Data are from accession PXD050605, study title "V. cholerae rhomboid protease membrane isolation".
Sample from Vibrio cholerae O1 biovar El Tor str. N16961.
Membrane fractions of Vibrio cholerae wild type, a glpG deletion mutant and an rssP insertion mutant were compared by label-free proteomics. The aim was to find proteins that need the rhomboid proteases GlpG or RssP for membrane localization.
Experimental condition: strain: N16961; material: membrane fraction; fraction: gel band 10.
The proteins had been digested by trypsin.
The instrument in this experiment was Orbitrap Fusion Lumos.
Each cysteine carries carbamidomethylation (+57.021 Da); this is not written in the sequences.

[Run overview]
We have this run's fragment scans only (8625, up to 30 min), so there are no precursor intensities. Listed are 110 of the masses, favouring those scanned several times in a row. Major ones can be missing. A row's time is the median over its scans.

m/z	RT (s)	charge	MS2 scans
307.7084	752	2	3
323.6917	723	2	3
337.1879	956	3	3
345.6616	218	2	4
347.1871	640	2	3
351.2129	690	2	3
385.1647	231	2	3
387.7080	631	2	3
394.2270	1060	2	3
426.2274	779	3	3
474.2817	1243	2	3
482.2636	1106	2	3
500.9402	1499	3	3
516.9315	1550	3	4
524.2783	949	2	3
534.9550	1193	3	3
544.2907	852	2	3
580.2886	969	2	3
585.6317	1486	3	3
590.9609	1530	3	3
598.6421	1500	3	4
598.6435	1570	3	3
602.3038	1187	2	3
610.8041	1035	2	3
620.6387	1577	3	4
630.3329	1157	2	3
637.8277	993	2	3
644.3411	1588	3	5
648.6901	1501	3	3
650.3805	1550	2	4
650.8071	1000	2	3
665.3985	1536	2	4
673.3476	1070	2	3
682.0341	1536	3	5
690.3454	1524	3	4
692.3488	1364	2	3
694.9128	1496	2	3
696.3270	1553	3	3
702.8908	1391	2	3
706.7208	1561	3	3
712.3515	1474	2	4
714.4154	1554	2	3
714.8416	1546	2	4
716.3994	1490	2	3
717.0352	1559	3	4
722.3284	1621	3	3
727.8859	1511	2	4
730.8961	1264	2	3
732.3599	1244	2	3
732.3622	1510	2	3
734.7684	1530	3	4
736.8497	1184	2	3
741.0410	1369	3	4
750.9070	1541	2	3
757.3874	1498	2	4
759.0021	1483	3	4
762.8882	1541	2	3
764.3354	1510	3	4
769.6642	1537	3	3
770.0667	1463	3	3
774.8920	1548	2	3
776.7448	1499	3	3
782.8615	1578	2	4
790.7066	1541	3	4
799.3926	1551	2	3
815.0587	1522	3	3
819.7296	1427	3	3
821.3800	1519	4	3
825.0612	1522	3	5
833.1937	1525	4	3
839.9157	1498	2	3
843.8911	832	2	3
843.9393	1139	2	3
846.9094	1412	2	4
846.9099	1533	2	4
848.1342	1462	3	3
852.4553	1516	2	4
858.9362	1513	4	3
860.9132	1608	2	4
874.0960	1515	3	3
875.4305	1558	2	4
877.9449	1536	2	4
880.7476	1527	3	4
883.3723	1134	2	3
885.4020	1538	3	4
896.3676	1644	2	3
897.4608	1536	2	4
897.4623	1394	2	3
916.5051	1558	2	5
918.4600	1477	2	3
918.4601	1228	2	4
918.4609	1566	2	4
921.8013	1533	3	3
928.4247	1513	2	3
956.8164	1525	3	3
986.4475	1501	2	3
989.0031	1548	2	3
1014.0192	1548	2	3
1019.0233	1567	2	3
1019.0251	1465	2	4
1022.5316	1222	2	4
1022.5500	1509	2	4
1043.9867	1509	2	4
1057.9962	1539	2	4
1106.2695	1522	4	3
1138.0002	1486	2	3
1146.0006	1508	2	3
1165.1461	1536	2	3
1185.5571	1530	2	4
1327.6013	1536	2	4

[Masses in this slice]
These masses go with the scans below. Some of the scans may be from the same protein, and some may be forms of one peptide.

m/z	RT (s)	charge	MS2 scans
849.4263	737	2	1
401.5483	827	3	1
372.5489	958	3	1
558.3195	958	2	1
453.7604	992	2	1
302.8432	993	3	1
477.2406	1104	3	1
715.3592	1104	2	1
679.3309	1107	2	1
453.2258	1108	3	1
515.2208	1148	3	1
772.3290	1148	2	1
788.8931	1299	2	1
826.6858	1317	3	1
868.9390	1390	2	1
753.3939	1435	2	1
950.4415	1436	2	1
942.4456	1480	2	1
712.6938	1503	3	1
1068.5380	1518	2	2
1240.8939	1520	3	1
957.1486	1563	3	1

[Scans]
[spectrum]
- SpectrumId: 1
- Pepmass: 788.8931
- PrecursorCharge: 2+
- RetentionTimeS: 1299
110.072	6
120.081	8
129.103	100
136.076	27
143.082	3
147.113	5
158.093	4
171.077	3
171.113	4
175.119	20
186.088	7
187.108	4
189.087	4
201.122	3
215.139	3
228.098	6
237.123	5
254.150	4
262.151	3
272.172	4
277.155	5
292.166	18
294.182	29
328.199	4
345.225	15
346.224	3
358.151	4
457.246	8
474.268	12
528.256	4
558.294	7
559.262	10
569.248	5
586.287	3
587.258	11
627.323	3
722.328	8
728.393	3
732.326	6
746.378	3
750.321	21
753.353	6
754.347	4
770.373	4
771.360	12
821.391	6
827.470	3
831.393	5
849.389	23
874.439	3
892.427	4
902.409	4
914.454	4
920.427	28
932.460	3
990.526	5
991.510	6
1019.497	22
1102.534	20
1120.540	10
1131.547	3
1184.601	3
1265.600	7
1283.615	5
Labelled peaks:
Imm-H	110.072
Imm-F	120.081
Imm-Y	136.076
b(2)-18	171.077
internal-VA	171.113
b(2)	189.087
internal-VT	201.122
b(3)-18	228.098
y(2)-17	277.155
internal-YK	292.166
y(2)	294.182
internal-GHY	358.151
y(3)	457.246
y(4)	558.294
a(6)	559.262
b(6)-18	569.248
b(6)	587.258
a(7)	722.328
y(6)	728.393
b(7)	750.321
a(8)	821.391
y(7)	827.470
b(8)	849.389
a(9)	892.427
b(9)-18	902.409
b(9)	920.427
y(8)	990.526
b(10)	1019.497
b(11)-18	1102.534
b(11)	1120.540
y(10)	1184.601
b(12)-18	1265.600
b(12)	1283.615
ID: STGFGHYVAVTYKF (leaning); or TSGFGHYVAVTYKF (doubtful)
Another sequence also explains some of the peaks.

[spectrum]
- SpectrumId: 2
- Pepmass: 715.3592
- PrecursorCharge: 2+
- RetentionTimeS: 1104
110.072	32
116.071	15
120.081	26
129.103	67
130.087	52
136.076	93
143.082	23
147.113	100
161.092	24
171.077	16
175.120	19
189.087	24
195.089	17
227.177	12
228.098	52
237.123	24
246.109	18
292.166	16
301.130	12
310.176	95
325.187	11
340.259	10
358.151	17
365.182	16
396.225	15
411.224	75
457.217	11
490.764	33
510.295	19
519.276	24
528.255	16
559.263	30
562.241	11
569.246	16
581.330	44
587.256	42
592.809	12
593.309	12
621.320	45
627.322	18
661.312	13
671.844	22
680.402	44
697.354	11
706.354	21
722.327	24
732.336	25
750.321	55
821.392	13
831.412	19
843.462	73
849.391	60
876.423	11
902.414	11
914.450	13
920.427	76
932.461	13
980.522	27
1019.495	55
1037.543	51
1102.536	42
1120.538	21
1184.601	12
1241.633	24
Labelled peaks:
Imm-H	110.072
Imm-F	120.081
y(1)-18	129.103
y(1)-17	130.087
Imm-Y	136.076
y(1)	147.113
a(2)	161.092
b(2)-18	171.077
b(2)	189.087
internal-GH	195.089
b(3)-18	228.098
b(3)	246.109
y(2)-18	292.166
internal-HY	301.130
y(2)	310.176
internal-GHY	358.151
y(3)	411.224
internal-GHYV	457.217
y(8)^2	490.764
y(4)	510.295
y(9)^2	519.276
a(6)	559.263
b(6)-18	569.246
y(5)	581.330
b(6)	587.256
y(10)^2	592.809
y(10)^2 iso1	593.309
y(11)^2	621.320
y(12)^2	671.844
y(6)	680.402
parent-18^2	706.354
a(7)	722.327
b(7)	750.321
a(8)	821.392
y(7)	843.462
b(8)	849.391
b(9)-18	902.414
b(9)	920.427
y(8)	980.522
b(10)	1019.495
y(9)	1037.543
b(11)-18	1102.536
b(11)	1120.538
y(10)	1184.601
y(11)	1241.633
ID: STGFGHYVAVTYK (fairly confident)
Source protein: Outer membrane protein OmpK (VC_2305, Q9KPR1)

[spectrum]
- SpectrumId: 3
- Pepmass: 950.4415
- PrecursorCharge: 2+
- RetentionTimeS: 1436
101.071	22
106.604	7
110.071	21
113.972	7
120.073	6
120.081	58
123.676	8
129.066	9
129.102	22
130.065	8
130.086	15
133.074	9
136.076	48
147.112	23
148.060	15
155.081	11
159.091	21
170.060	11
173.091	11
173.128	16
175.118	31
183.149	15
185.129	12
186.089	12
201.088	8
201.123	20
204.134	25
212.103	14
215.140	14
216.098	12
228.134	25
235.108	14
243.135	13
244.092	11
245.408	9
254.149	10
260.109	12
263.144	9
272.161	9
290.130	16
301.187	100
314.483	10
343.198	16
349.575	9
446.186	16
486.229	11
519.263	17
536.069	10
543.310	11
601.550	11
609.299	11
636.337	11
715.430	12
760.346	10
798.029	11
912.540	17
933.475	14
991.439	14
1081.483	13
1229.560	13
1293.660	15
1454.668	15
Labelled peaks:
Imm-Q	101.071
Imm-F	120.081
y(1)-18	129.102
y(1)-17	130.086
y(1)	147.112
Imm-W	159.091
y(2)	204.134
a(2)	290.130
y(3)	301.187
b(3)	446.186
y(5)	543.310
y(9)	933.475
ID: WMQFNLM[Oxidation]GAFDELPGK (fairly confident)
Source protein: Outer membrane protein OmpK (VC_2305, Q9KPR1)

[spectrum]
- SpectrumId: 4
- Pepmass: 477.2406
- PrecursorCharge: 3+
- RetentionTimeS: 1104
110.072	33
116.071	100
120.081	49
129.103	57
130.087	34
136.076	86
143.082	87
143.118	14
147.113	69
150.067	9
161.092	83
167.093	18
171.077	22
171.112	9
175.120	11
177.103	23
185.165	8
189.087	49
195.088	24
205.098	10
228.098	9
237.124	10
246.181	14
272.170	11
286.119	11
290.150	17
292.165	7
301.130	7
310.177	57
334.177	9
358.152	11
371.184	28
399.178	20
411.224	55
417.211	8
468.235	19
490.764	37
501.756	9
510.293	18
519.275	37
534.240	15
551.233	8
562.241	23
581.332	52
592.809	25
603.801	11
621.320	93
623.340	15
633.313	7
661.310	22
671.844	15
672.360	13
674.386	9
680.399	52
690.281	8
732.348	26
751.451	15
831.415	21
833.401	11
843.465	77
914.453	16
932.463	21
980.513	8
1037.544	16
The same neutral mass as scan 2, at another charge and at about the same time. Shared peaks include scan 2's y(7), y(8), y(8)^2, y(9), y(9)^2, y(10)^2, y(11)^2 and y(12)^2.
Labelled peaks:
Imm-H	110.072
Imm-F	120.081
y(1)-18	129.103
y(1)-17	130.087
Imm-Y	136.076
internal-VA-28	143.118
y(1)	147.113
a(2)	161.092
internal-GH-28	167.093
b(2)-18	171.077
internal-VA	171.112
internal-GF-28	177.103
b(2)	189.087
internal-GH	195.088
internal-GF	205.098
b(3)-18	228.098
y(2)-18	292.165
internal-HY	301.130
y(2)	310.177
internal-YVA	334.177
internal-GHY	358.152
internal-GFGH	399.178
y(3)	411.224
y(8)^2	490.764
y(4)	510.293
y(9)^2	519.275
y(5)	581.332
y(10)^2	592.809
y(11)^2	621.320
y(12)^2	671.844
y(6)	680.399
y(7)	843.465
y(8)	980.513
y(9)	1037.544
ID: STGFGHYVAVTYK (fairly confident)
Source protein: Outer membrane protein OmpK (VC_2305, Q9KPR1)

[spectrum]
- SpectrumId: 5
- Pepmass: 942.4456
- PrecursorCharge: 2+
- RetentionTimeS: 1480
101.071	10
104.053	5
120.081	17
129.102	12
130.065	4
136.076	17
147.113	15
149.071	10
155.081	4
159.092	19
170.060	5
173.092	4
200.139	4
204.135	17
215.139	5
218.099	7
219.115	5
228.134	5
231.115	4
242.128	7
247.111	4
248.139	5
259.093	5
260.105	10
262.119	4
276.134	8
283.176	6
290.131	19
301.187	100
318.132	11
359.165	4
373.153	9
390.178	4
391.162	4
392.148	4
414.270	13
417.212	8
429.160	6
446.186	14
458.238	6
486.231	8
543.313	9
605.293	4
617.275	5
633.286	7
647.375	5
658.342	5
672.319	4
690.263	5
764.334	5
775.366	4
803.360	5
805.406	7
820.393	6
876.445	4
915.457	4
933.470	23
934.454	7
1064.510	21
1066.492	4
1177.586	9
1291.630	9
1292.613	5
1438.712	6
Relative to scan 3, the neutral mass is about 15.99 Da lighter. Shared peaks include scan 3's b(3), y(1), y(2), y(3), y(5) and y(9).
Labelled peaks:
Imm-Q	101.071
Imm-M	104.053
Imm-F	120.081
y(1)-18	129.102
y(1)	147.113
internal-PG	155.081
Imm-W	159.092
internal-NL-28	200.139
y(2)	204.135
internal-NL	228.134
internal-QF-28	248.139
internal-MQ	260.105
internal-FN	262.119
internal-QF	276.134
y(3)-18	283.176
a(2)	290.131
y(3)	301.187
b(2)	318.132
internal-QFN	390.178
internal-GAFD	391.162
internal-FDE	392.148
y(4)	414.270
b(3)-17	429.160
b(3)	446.186
y(9)-18^2	458.238
y(5)	543.313
y(6)	658.342
b(5)-17	690.263
y(14)-17^2	775.366
b(6)-17	803.360
y(7)	805.406
b(6)	820.393
y(8)	876.445
y(9)-18	915.457
y(9)	933.470
y(10)	1064.510
y(11)	1177.586
y(12)	1291.630
y(13)	1438.712
ID: WMQFNLMGAFDELPGK (confident)
Source protein: Outer membrane protein OmpK (VC_2305, Q9KPR1)

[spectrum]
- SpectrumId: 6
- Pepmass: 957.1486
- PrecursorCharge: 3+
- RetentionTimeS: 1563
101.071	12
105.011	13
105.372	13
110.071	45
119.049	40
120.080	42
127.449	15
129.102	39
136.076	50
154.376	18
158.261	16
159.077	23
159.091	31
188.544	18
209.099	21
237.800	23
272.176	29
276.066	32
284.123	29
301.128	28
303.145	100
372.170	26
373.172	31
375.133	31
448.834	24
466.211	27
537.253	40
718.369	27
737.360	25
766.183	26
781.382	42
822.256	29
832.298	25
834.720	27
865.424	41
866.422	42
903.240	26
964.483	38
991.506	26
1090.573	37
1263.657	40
Labelled peaks:
Imm-Q	101.071
Imm-H	110.071
Imm-F	120.080
Imm-Y	136.076
internal-SA	159.077
Imm-W	159.091
internal-YH	301.128
y(2)	303.145
internal-AYH	372.170
b(4)	373.172
y(3)	466.211
y(4)	537.253
y(6)	737.360
b(8)	781.382
y(8)	865.424
y(8) iso1	866.422
y(9)	964.483
b(10)	991.506
b(11)	1090.573
y(11)	1263.657
ID: LGSDIAHSPIVDSANQWLVGATVAYHF picked at isotope +1 (fairly confident)
Source protein: Outer membrane protein OmpV (ompV, P06111)

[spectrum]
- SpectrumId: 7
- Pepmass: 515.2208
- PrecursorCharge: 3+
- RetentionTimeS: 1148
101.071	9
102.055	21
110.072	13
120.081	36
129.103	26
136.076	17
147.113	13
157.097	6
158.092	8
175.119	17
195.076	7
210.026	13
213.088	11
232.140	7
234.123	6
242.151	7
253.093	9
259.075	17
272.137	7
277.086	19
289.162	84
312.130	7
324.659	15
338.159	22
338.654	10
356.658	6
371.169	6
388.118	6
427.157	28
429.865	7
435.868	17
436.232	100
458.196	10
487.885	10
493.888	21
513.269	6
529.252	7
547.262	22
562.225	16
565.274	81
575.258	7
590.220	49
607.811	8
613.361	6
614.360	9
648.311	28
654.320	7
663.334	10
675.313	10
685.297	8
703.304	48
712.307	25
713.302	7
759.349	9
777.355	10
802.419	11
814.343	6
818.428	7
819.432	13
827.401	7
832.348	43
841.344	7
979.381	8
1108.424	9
Labelled peaks:
Imm-E	102.055
Imm-H	110.072
Imm-F	120.081
Imm-Y	136.076
y(1)-17	158.092
y(1)	175.119
y(2)	232.140
internal-HD	253.093
internal-EM[Oxidation]-18	259.075
y(3)-17	272.137
internal-EM[Oxidation]	277.086
y(3)	289.162
b(3)	312.130
y(6)-64^2	324.659
y(6)^2	356.658
b(4)	427.157
y(4)	436.232
parent-64^3	493.888
y(5)-18	547.262
a(5)	562.225
y(5)	565.274
b(5)	590.220
y(6)-64	648.311
a(6)	675.313
y(11)^2	685.297
b(6)	703.304
y(6)	712.307
y(7)-64	777.355
b(7)-18	814.343
b(7)	832.348
y(7)	841.344
b(8)	979.381
b(9)	1108.424
ID: SSHDYLEM[Oxidation]EFGGR (confident)
Source protein: Outer membrane protein OmpK (VC_2305, Q9KPR1)

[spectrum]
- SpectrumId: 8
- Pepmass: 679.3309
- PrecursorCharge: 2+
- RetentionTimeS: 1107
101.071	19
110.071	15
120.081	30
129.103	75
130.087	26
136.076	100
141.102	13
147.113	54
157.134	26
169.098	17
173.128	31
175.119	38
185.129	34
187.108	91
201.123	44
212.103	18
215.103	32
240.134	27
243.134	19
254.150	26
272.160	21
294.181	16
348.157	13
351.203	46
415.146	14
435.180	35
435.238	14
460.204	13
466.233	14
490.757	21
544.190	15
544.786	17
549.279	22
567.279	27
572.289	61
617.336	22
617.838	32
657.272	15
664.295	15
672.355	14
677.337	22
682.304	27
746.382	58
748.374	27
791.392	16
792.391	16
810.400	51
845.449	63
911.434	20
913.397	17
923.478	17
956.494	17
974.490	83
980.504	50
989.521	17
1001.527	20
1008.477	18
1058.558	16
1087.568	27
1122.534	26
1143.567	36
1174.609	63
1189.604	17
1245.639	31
Labelled peaks:
Imm-F	120.081
y(1)-18	129.103
y(1)-17	130.087
Imm-Y	136.076
y(1)	147.113
a(2)	187.108
b(2)	215.103
y(2)	294.181
y(3)	351.203
internal-KDTD	460.204
y(4)	466.233
y(9)^2	490.757
y(5)	567.279
y(10)^2	572.289
y(6)-18	664.295
y(6)	682.304
b(7)	791.392
y(7)-18	792.391
y(7)	810.400
y(8)	923.478
y(9)	980.504
y(10)	1143.567
ID: DVYGIKDTDGFK (fairly confident)
Source protein: Outer membrane protein OmpK (VC_2305, Q9KPR1)

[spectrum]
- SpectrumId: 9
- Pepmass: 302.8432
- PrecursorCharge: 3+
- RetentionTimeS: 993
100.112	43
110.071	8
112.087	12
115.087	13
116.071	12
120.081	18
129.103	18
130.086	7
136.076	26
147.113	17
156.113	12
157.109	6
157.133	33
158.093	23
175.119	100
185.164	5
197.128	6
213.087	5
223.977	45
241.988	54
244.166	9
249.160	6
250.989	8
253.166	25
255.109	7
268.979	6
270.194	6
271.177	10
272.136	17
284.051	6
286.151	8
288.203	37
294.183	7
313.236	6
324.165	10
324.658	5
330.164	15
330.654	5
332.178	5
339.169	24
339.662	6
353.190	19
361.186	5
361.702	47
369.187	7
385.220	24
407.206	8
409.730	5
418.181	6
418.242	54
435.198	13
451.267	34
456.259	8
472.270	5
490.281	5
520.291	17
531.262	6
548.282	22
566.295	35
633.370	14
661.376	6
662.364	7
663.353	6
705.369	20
Labelled peaks:
Imm-R-17	112.087
Imm-Y	136.076
y(1)-18	157.109
a(2)	157.133
y(1)-17	158.093
y(1)	175.119
y(2)-18	270.194
y(2)-17	271.177
internal-RD	272.136
y(2)	288.203
a(3)	313.236
y(5)-17^2	353.190
y(5)^2	361.702
internal-IRD	385.220
y(6)-17^2	409.730
y(6)^2	418.242
internal-RDY	435.198
y(3)	451.267
b(4)	456.259
y(4)-18	548.282
y(4)	566.295
y(5)-17	705.369
ID: AIRDYLR (confident)
Source protein: Ribonuclease E (rne, Q9KQG8)

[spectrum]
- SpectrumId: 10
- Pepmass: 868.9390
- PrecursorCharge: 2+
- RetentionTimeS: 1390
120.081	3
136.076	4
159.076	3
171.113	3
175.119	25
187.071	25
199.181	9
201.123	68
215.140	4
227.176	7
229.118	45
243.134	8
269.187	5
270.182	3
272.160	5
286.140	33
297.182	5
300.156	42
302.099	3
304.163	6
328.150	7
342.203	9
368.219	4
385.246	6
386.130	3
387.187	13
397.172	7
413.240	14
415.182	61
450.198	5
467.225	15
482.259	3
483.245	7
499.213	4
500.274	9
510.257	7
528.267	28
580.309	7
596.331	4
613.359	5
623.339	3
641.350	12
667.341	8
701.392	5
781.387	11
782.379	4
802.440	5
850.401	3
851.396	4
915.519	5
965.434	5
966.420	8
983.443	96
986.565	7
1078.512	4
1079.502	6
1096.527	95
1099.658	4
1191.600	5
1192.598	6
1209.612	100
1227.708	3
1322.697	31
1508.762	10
Labelled peaks:
Imm-Y	136.076
internal-GE-28	159.076
internal-IG	171.113
y(1)	175.119
internal-GE	187.071
internal-IL-28	199.181
a(2)	201.123
internal-EI-28	215.140
internal-IL	227.176
b(2)	229.118
internal-EI	243.134
b(3)	286.140
internal-IGE	300.156
y(2)	304.163
internal-LID	342.203
a(4)	387.187
b(4)-18	397.172
internal-IGEI	413.240
b(4)	415.182
y(3)-17	450.198
y(3)	467.225
a(5)	500.274
b(5)-18	510.257
b(5)	528.267
y(4)	580.309
a(6)	613.359
b(6)-18	623.339
b(6)	641.350
y(5)	667.341
y(6)	781.387
y(7)-18	850.401
y(7)-17	851.396
y(8)-18	965.434
y(8)-17	966.420
y(8)	983.443
y(9)-18	1078.512
y(9)-17	1079.502
y(9)	1096.527
y(10)-18	1191.600
y(10)-18 iso1	1192.598
y(10)	1209.612
y(11)	1322.697
y(13)	1508.762
ID: DIGEILIDSNSIYER (confident)
Source protein: Ribonuclease E (rne, Q9KQG8)

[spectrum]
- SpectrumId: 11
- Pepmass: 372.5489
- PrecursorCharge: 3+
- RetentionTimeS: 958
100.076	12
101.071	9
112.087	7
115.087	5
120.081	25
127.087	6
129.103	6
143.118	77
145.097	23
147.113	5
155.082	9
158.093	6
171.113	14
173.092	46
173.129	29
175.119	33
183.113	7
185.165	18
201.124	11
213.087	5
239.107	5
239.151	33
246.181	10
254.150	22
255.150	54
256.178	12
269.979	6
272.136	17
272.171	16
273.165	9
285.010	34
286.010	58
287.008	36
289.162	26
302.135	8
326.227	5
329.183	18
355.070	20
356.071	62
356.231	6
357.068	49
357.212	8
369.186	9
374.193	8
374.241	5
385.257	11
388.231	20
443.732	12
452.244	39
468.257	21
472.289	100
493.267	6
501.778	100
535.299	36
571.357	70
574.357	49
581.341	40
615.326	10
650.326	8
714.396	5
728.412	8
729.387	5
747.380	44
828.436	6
Labelled peaks:
Imm-R-17	112.087
Imm-F	120.081
y(1)-17	158.093
y(1)	175.119
a(2)	185.165
y(2)-17	272.136
y(2)	289.162
internal-RPD	369.186
y(6)^2	374.193
y(3)	388.231
y(7)-17^2	443.732
y(7)^2	452.244
internal-VRPD	468.257
y(8)-17^2	493.267
y(8)^2	501.778
y(4)	535.299
b(5)	581.341
y(5)	650.326
b(6)	728.412
y(6)	747.380
ID: LVRPDFVNR (confident)
Source protein: Ribonuclease E (rne, Q9KQG8)

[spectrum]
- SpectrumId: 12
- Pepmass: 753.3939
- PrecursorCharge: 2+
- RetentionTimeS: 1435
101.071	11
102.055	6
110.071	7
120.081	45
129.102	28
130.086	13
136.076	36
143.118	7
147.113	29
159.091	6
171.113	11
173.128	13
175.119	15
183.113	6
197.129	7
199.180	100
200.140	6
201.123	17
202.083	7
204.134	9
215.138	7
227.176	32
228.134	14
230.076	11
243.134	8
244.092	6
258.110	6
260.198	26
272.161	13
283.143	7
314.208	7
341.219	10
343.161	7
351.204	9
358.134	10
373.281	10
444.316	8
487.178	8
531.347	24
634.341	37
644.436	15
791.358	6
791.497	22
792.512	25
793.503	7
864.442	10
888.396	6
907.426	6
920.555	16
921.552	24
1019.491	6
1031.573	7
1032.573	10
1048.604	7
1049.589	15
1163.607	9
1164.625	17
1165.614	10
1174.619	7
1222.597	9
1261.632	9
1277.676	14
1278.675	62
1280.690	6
Labelled peaks:
Imm-F	120.081
y(1)-18	129.102
y(1)-17	130.086
a(2)	143.118
y(1)	147.113
Imm-W	159.091
b(2)	171.113
y(2)	204.134
internal-GLG	228.134
b(4)	341.219
y(3)	351.204
y(5)	634.341
y(7)	864.442
y(11)	1222.597
ID: IGLGSDVMVPWFGK (confident)
Source protein: Outer membrane protein OmpK (VC_2305, Q9KPR1)
Apparently also in the isolation window: LINDQEFISAILK [z=2] - b(2) 227.176, y(2) 260.198, y(3) 373.281, y(4) 444.316, y(6) 644.436, y(9) 1048.604, y(11) 1277.676

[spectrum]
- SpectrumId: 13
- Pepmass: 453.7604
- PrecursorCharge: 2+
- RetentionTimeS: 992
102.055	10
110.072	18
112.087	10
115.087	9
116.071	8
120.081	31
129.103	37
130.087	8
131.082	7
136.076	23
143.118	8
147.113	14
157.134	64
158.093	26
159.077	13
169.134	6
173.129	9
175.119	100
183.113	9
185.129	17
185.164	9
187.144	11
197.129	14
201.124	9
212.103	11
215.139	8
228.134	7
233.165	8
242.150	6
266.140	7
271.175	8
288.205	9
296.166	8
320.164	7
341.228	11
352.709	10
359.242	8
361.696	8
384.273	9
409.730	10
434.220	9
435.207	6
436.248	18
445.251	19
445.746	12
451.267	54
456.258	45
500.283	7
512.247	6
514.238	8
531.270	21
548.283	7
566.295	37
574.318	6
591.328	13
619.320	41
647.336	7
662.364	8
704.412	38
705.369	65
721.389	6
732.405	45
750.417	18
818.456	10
Same neutral mass as scan 9, at another charge and at about the same time. Shared peaks include scan 9's b(4), y(1), y(2), y(3) and y(4).
Labelled peaks:
Imm-R-17	112.087
Imm-Y	136.076
a(2)	157.134
y(1)-17	158.093
y(1)	175.119
b(2)	185.129
y(2)-17	271.175
y(2)	288.205
b(3)	341.228
y(6)-17^2	409.730
parent-17^2	445.251
y(3)	451.267
b(4)	456.258
y(4)-18	548.283
y(4)	566.295
a(5)	591.328
b(5)	619.320
a(6)	704.412
y(5)-17	705.369
b(6)	732.405
y(6)-17	818.456
ID: AIRDYLR (fairly confident)
Source protein: Ribonuclease E (rne, Q9KQG8)

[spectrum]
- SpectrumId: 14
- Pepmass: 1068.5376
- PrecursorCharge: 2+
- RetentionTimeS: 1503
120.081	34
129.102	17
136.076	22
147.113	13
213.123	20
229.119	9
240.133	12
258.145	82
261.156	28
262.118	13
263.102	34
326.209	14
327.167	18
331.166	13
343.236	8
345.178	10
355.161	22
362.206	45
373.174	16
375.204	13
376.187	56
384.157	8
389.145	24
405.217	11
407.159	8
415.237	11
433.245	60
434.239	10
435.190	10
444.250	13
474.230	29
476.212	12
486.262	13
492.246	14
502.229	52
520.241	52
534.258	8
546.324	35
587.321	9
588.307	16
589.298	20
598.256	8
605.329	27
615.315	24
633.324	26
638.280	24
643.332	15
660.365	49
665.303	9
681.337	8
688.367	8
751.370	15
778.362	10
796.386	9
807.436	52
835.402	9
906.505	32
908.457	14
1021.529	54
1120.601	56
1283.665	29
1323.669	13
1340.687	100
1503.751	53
Labelled peaks:
Imm-F	120.081
y(1)-18	129.102
Imm-Y	136.076
y(1)	147.113
internal-DL	229.119
b(3)-18	240.133
b(3)	258.145
y(2)	261.156
internal-FN	262.118
internal-FD	263.102
y(3)-17	345.178
y(3)	362.206
internal-FNL	375.204
internal-IFD	376.187
internal-YGY	384.157
b(4)	405.217
y(4)	433.245
internal-GYVD	435.190
internal-DVFN	476.212
a(5)	492.246
b(5)-18	502.229
b(5)	520.241
y(5)	546.324
a(6)	605.329
b(6)-18	615.315
b(6)	633.324
y(6)	660.365
b(7)	796.386
y(7)	807.436
b(8)-18	835.402
y(8)	906.505
y(9)	1021.529
y(10)	1120.601
y(11)	1283.665
y(12)-17	1323.669
y(12)	1340.687
y(13)	1503.751
ID: SGIFDLYGYVDVFNLATNK (confident)
Source protein: Outer membrane protein OmpK (VC_2305, Q9KPR1)

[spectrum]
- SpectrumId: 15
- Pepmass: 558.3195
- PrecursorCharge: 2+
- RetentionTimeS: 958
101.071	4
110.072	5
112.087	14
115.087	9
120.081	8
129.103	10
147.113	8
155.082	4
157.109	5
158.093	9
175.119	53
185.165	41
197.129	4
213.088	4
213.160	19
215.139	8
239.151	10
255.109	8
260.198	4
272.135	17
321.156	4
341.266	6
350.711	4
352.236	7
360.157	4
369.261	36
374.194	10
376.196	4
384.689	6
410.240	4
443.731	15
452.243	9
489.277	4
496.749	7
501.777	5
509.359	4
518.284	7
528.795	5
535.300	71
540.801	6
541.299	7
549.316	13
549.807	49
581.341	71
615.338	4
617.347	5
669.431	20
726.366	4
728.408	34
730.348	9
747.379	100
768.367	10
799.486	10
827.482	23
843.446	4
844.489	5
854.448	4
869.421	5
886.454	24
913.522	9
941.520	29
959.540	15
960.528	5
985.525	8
The same neutral mass as scan 11, at another charge and at about the same time. Shared peaks include scan 11's b(5), b(6), y(1), y(4), y(6), y(6)^2, y(7)^2 and y(8)^2.
Labelled peaks:
Imm-R-17	112.087
Imm-F	120.081
y(1)-18	157.109
y(1)-17	158.093
y(1)	175.119
a(2)	185.165
internal-PD	213.088
b(2)	213.160
y(2)-17	272.135
a(3)	341.266
b(3)-17	352.236
internal-PDF	360.157
b(3)	369.261
y(6)^2	374.194
y(7)-17^2	443.731
y(7)^2	452.243
y(8)^2	501.777
y(4)	535.300
parent-18^2	549.316
parent-17^2	549.807
b(5)	581.341
b(6)	728.408
y(6)-17	730.348
y(6)	747.379
a(7)	799.486
b(7)	827.482
y(7)-17	886.454
a(8)	913.522
b(8)	941.520
y(8)-17	985.525
ID: LVRPDFVNR (confident)
Source protein: Ribonuclease E (rne, Q9KQG8)

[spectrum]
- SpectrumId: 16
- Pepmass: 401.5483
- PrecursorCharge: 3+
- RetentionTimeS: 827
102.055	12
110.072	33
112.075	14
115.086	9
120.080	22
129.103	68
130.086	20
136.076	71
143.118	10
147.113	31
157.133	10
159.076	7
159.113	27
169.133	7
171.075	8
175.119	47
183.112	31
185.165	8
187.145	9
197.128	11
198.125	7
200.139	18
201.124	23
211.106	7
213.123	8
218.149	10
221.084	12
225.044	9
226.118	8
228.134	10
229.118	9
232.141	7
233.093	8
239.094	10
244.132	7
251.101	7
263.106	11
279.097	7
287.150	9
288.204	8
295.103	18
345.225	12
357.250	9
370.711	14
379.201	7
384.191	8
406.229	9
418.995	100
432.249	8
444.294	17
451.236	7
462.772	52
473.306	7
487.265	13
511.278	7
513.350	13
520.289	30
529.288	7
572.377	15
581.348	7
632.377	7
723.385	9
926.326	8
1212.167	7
Labelled peaks:
Imm-Y	136.076
y(1)	175.119
y(4)^2	244.132
a(2)	251.101
b(2)	279.097
y(6)^2	370.711
y(7)^2	406.229
y(8)^2	462.772
y(4)	487.265
y(9)-18^2	511.278
y(9)^2	520.289
y(6)-17	723.385
ID: YDLAPRPQSR (confident)
Source protein: Ribonuclease E (rne, Q9KQG8)

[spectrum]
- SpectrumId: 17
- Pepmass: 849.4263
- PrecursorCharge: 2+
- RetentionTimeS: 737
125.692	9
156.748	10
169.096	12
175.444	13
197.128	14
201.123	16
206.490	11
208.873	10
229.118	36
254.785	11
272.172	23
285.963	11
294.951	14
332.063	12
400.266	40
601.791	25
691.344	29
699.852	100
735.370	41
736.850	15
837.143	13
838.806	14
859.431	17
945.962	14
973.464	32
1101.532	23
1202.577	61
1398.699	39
Labelled peaks:
internal-AP	169.096
internal-PV	197.128
a(2)	201.123
b(2)	229.118
y(2)	272.172
y(3)	400.266
y(10)^2	601.791
y(12)-17^2	691.344
y(12)^2	699.852
y(13)^2	735.370
y(7)	859.431
y(8)	973.464
y(9)	1101.532
y(10)	1202.577
y(12)	1398.699
ID: VEAPVTQNSEQDKPR (confident)
Source protein: Ribonuclease E (rne, Q9KQG8)

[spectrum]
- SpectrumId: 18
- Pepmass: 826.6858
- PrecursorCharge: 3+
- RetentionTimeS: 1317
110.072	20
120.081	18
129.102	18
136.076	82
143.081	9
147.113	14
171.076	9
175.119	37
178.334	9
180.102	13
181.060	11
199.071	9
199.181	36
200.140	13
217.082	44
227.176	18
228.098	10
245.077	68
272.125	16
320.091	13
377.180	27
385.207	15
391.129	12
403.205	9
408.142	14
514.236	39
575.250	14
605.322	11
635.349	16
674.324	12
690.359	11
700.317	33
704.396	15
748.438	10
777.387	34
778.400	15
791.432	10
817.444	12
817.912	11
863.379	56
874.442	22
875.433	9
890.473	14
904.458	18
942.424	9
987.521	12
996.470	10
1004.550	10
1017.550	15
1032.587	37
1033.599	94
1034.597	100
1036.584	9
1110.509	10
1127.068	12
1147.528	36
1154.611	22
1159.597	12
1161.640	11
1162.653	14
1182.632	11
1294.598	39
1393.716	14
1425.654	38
Labelled peaks:
Imm-H	110.072
Imm-F	120.081
Imm-Y	136.076
y(1)	175.119
a(2)	217.082
b(2)	245.077
y(3)	377.180
b(3)	408.142
y(4)	514.236
y(5)	700.317
y(6)	863.379
y(9)	1147.528
y(10)	1294.598
ID: DEYSTASNGGAMFNGIYWHSDR (fairly confident)
Source protein: Outer membrane protein OmpK (VC_2305, Q9KPR1)
Apparently also in the isolation window: IM[Oxidation]SFTALTVVGDGNGR [z=2] - y(4) 403.205, y(6) 575.250, y(7) 674.324, y(9) 874.442, y(10) 987.521, y(14) 1393.716

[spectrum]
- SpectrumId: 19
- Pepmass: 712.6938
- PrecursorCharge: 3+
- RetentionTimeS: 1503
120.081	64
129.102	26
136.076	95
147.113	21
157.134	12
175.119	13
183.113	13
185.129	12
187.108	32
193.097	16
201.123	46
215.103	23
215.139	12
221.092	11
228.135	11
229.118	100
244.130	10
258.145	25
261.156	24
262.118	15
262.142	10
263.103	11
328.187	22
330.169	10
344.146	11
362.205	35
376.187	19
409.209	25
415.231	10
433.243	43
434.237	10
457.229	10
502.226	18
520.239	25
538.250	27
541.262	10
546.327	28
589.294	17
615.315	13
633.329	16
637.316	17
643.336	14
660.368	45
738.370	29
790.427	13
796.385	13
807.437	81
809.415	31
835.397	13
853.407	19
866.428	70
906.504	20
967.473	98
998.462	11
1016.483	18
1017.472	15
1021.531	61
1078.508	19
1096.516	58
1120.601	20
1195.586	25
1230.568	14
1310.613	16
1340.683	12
Same neutral mass as scan 14, at another charge and at about the same time. Shared peaks include that scan's y(4), y(5), y(6), y(7), y(8), y(9), y(10) and y(12).
Labelled peaks:
Imm-F	120.081
y(1)-18	129.102
Imm-Y	136.076
y(1)	147.113
internal-LA-28	157.134
internal-LA	185.129
internal-VD-28	187.108
internal-YG-28	193.097
internal-VD	215.103
internal-YG	221.092
internal-NL	228.135
y(2)-17	244.130
b(3)	258.145
y(2)	261.156
internal-FN	262.118
internal-FD	263.103
y(3)	362.205
internal-IFD	376.187
y(4)-18	415.231
y(4)	433.243
b(5)-18	502.226
b(5)	520.239
y(5)	546.327
b(6)-18	615.315
b(6)	633.329
y(6)-17	643.336
y(6)	660.368
b(7)	796.385
y(7)	807.437
b(8)-18	835.397
b(8)	853.407
y(15)^2	866.428
y(8)	906.504
b(9)-18	998.462
b(9)	1016.483
y(9)	1021.531
y(10)	1120.601
b(11)	1230.568
y(12)	1340.683
ID: SGIFDLYGYVDVFNLATNK (confident)
Source protein: Outer membrane protein OmpK (VC_2305, Q9KPR1)
Apparently also in the isolation window: LDVETGATVEFDK [z=2] - b(2) 229.118, y(2) 262.142, b(3) 328.187, y(3) 409.209, b(4) 457.229, y(4) 538.250, y(5) 637.316, y(6) 738.370, y(9) 967.473, y(10) 1096.516, y(11) 1195.586, y(12) 1310.613

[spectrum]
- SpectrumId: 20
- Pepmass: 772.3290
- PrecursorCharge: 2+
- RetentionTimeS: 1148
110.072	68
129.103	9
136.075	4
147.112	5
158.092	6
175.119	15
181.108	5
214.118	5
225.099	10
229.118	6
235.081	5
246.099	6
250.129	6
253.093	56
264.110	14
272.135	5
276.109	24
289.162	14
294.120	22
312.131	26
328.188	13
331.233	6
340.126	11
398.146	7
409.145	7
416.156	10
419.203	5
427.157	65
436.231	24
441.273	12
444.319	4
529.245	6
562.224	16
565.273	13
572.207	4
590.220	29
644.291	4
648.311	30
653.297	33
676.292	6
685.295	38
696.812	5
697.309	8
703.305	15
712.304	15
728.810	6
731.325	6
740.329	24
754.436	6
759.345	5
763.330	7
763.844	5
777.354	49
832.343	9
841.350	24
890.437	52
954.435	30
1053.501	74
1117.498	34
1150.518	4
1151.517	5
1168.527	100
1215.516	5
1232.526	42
Same neutral mass as scan 7, at another charge and at about the same time. The peaks in common include scan 7's b(7), y(1), y(3), y(4), y(5), y(6), y(7) and y(11)^2.
Labelled peaks:
Imm-H	110.072
Imm-Y	136.075
y(1)-17	158.092
y(1)	175.119
internal-SH	225.099
internal-HD	253.093
y(3)-17	272.135
y(3)	289.162
b(3)-18	294.120
b(3)	312.131
internal-SHD	340.126
b(4)-18	409.145
internal-HDY	416.156
y(4)-17	419.203
b(4)	427.157
y(4)	436.231
a(5)	562.224
y(5)	565.273
b(5)-18	572.207
b(5)	590.220
y(6)-64	648.311
y(11)-64^2	653.297
y(11)-18^2	676.292
y(11)^2	685.295
y(12)-64^2	696.812
y(12)-64^2 iso1	697.309
b(6)	703.305
y(6)	712.304
y(12)^2	728.810
parent-64^2	740.329
parent-18^2	763.330
y(7)-64	777.354
b(7)	832.343
y(7)	841.350
y(8)-64	890.437
y(8)	954.435
y(9)-64	1053.501
y(9)	1117.498
y(10)-64	1168.527
y(10)	1232.526
ID: SSHDYLEM[Oxidation]EFGGR (confident)
Source protein: Outer membrane protein OmpK (VC_2305, Q9KPR1)

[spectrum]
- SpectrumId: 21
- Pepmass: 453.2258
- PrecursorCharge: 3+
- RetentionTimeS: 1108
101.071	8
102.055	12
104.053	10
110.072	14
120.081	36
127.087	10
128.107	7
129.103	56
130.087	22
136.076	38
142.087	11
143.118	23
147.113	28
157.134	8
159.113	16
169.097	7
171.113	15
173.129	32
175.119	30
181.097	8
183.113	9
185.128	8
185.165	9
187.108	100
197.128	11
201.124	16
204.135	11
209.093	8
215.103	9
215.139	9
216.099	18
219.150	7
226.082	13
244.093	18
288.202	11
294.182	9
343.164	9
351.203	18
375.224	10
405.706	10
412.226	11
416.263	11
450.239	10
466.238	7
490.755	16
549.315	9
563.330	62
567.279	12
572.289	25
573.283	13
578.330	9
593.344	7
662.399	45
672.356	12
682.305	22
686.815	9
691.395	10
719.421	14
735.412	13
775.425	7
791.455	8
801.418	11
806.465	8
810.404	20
The same neutral mass as scan 8, in a different charge state and at about the same time. Recurring here: that scan's y(1), y(2), y(3), y(5), y(6), y(7), y(9)^2 and y(10)^2.
Labelled peaks:
Imm-F	120.081
y(1)-18	129.103
y(1)-17	130.087
Imm-Y	136.076
y(1)	147.113
a(2)	187.108
b(2)	215.103
y(2)	294.182
y(3)	351.203
y(7)^2	405.706
y(9)^2	490.755
y(5)	567.279
y(10)^2	572.289
y(6)	682.305
y(7)	810.404
ID: DVYGIKDTDGFK (confident)
Source protein: Outer membrane protein OmpK (VC_2305, Q9KPR1)

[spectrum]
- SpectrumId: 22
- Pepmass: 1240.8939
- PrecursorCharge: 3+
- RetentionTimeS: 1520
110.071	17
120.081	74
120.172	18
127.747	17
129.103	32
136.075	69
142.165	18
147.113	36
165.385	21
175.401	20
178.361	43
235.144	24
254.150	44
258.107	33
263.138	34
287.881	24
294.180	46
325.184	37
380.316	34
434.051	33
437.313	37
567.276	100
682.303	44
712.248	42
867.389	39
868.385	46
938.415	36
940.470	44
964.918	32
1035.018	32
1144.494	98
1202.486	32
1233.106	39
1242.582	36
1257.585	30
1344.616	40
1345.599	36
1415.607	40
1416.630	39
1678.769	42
Labelled peaks:
Imm-F	120.081
y(1)-18	129.103
Imm-Y	136.075
y(1)	147.113
internal-VY-28	235.144
internal-GPV	254.150
internal-QE	258.107
internal-VY	263.138
y(2)	294.180
internal-PVQ	325.184
y(5)	567.276
y(6)	682.303
y(7)	868.385
b(9)	938.415
y(9)	1144.494
y(10)	1257.585
y(11)	1344.616
y(30)-17^2	1678.769
ID: M[Oxidation]SLDAFTGVDM[Oxidation]SFGPVQEVYVASLFEWDGTDFK (fairly confident)
Source protein: Outer membrane protein OmpK (VC_2305, Q9KPR1)

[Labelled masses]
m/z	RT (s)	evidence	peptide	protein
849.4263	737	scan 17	VEAPVTQNSEQDKPR	rne
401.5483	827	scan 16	YDLAPRPQSR	rne
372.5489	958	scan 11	LVRPDFVNR	rne
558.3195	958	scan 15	LVRPDFVNR	rne
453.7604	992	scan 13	AIRDYLR	rne
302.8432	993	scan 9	AIRDYLR	rne
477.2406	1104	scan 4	STGFGHYVAVTYK	Outer membrane protein OmpK (Q9KPR1)
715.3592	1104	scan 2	STGFGHYVAVTYK	Outer membrane protein OmpK (Q9KPR1)
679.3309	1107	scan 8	DVYGIKDTDGFK	Outer membrane protein OmpK (Q9KPR1)
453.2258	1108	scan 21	DVYGIKDTDGFK	Outer membrane protein OmpK (Q9KPR1)
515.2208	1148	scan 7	SSHDYLEM[Oxidation]EFGGR	Outer membrane protein OmpK (Q9KPR1)
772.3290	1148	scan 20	SSHDYLEM[Oxidation]EFGGR	Outer membrane protein OmpK (Q9KPR1)
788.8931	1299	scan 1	STGFGHYVAVTYKF (uncertain)	-
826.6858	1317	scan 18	DEYSTASNGGAMFNGIYWHSDR	Outer membrane protein OmpK (Q9KPR1)
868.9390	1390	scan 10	DIGEILIDSNSIYER	rne
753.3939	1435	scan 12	IGLGSDVMVPWFGK	Outer membrane protein OmpK (Q9KPR1)
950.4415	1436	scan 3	WMQFNLM[Oxidation]GAFDELPGK	Outer membrane protein OmpK (Q9KPR1)
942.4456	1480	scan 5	WMQFNLMGAFDELPGK	Outer membrane protein OmpK (Q9KPR1)
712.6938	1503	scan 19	SGIFDLYGYVDVFNLATNK	Outer membrane protein OmpK (Q9KPR1)
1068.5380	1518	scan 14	SGIFDLYGYVDVFNLATNK	Outer membrane protein OmpK (Q9KPR1)
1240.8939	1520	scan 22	M[Oxidation]SLDAFTGVDM[Oxidation]SFGPVQEVYVASLFEWDGTDFK	Outer membrane protein OmpK (Q9KPR1)
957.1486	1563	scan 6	LGSDIAHSPIVDSANQWLVGATVAYHF picked at isotope +1	ompV

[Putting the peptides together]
- Scans 2, 3, 4, 5, 7, 8, 12, 14, 18, 19, 20, 21 and 22: 8 peptides of Outer membrane protein OmpK (VC_2305, Q9KPR1). These scans cover residues 65-112, 130-162, 173-186, 238-259 and 271-295 of its 296 residues.
- Scans 9, 10, 11, 13, 15, 16 and 17: 5 peptides of Ribonuclease E (rne, Q9KQG8). These scans cover residues 217-223, 225-239, 246-254, 586-600 and 827-836 of its 1052 residues.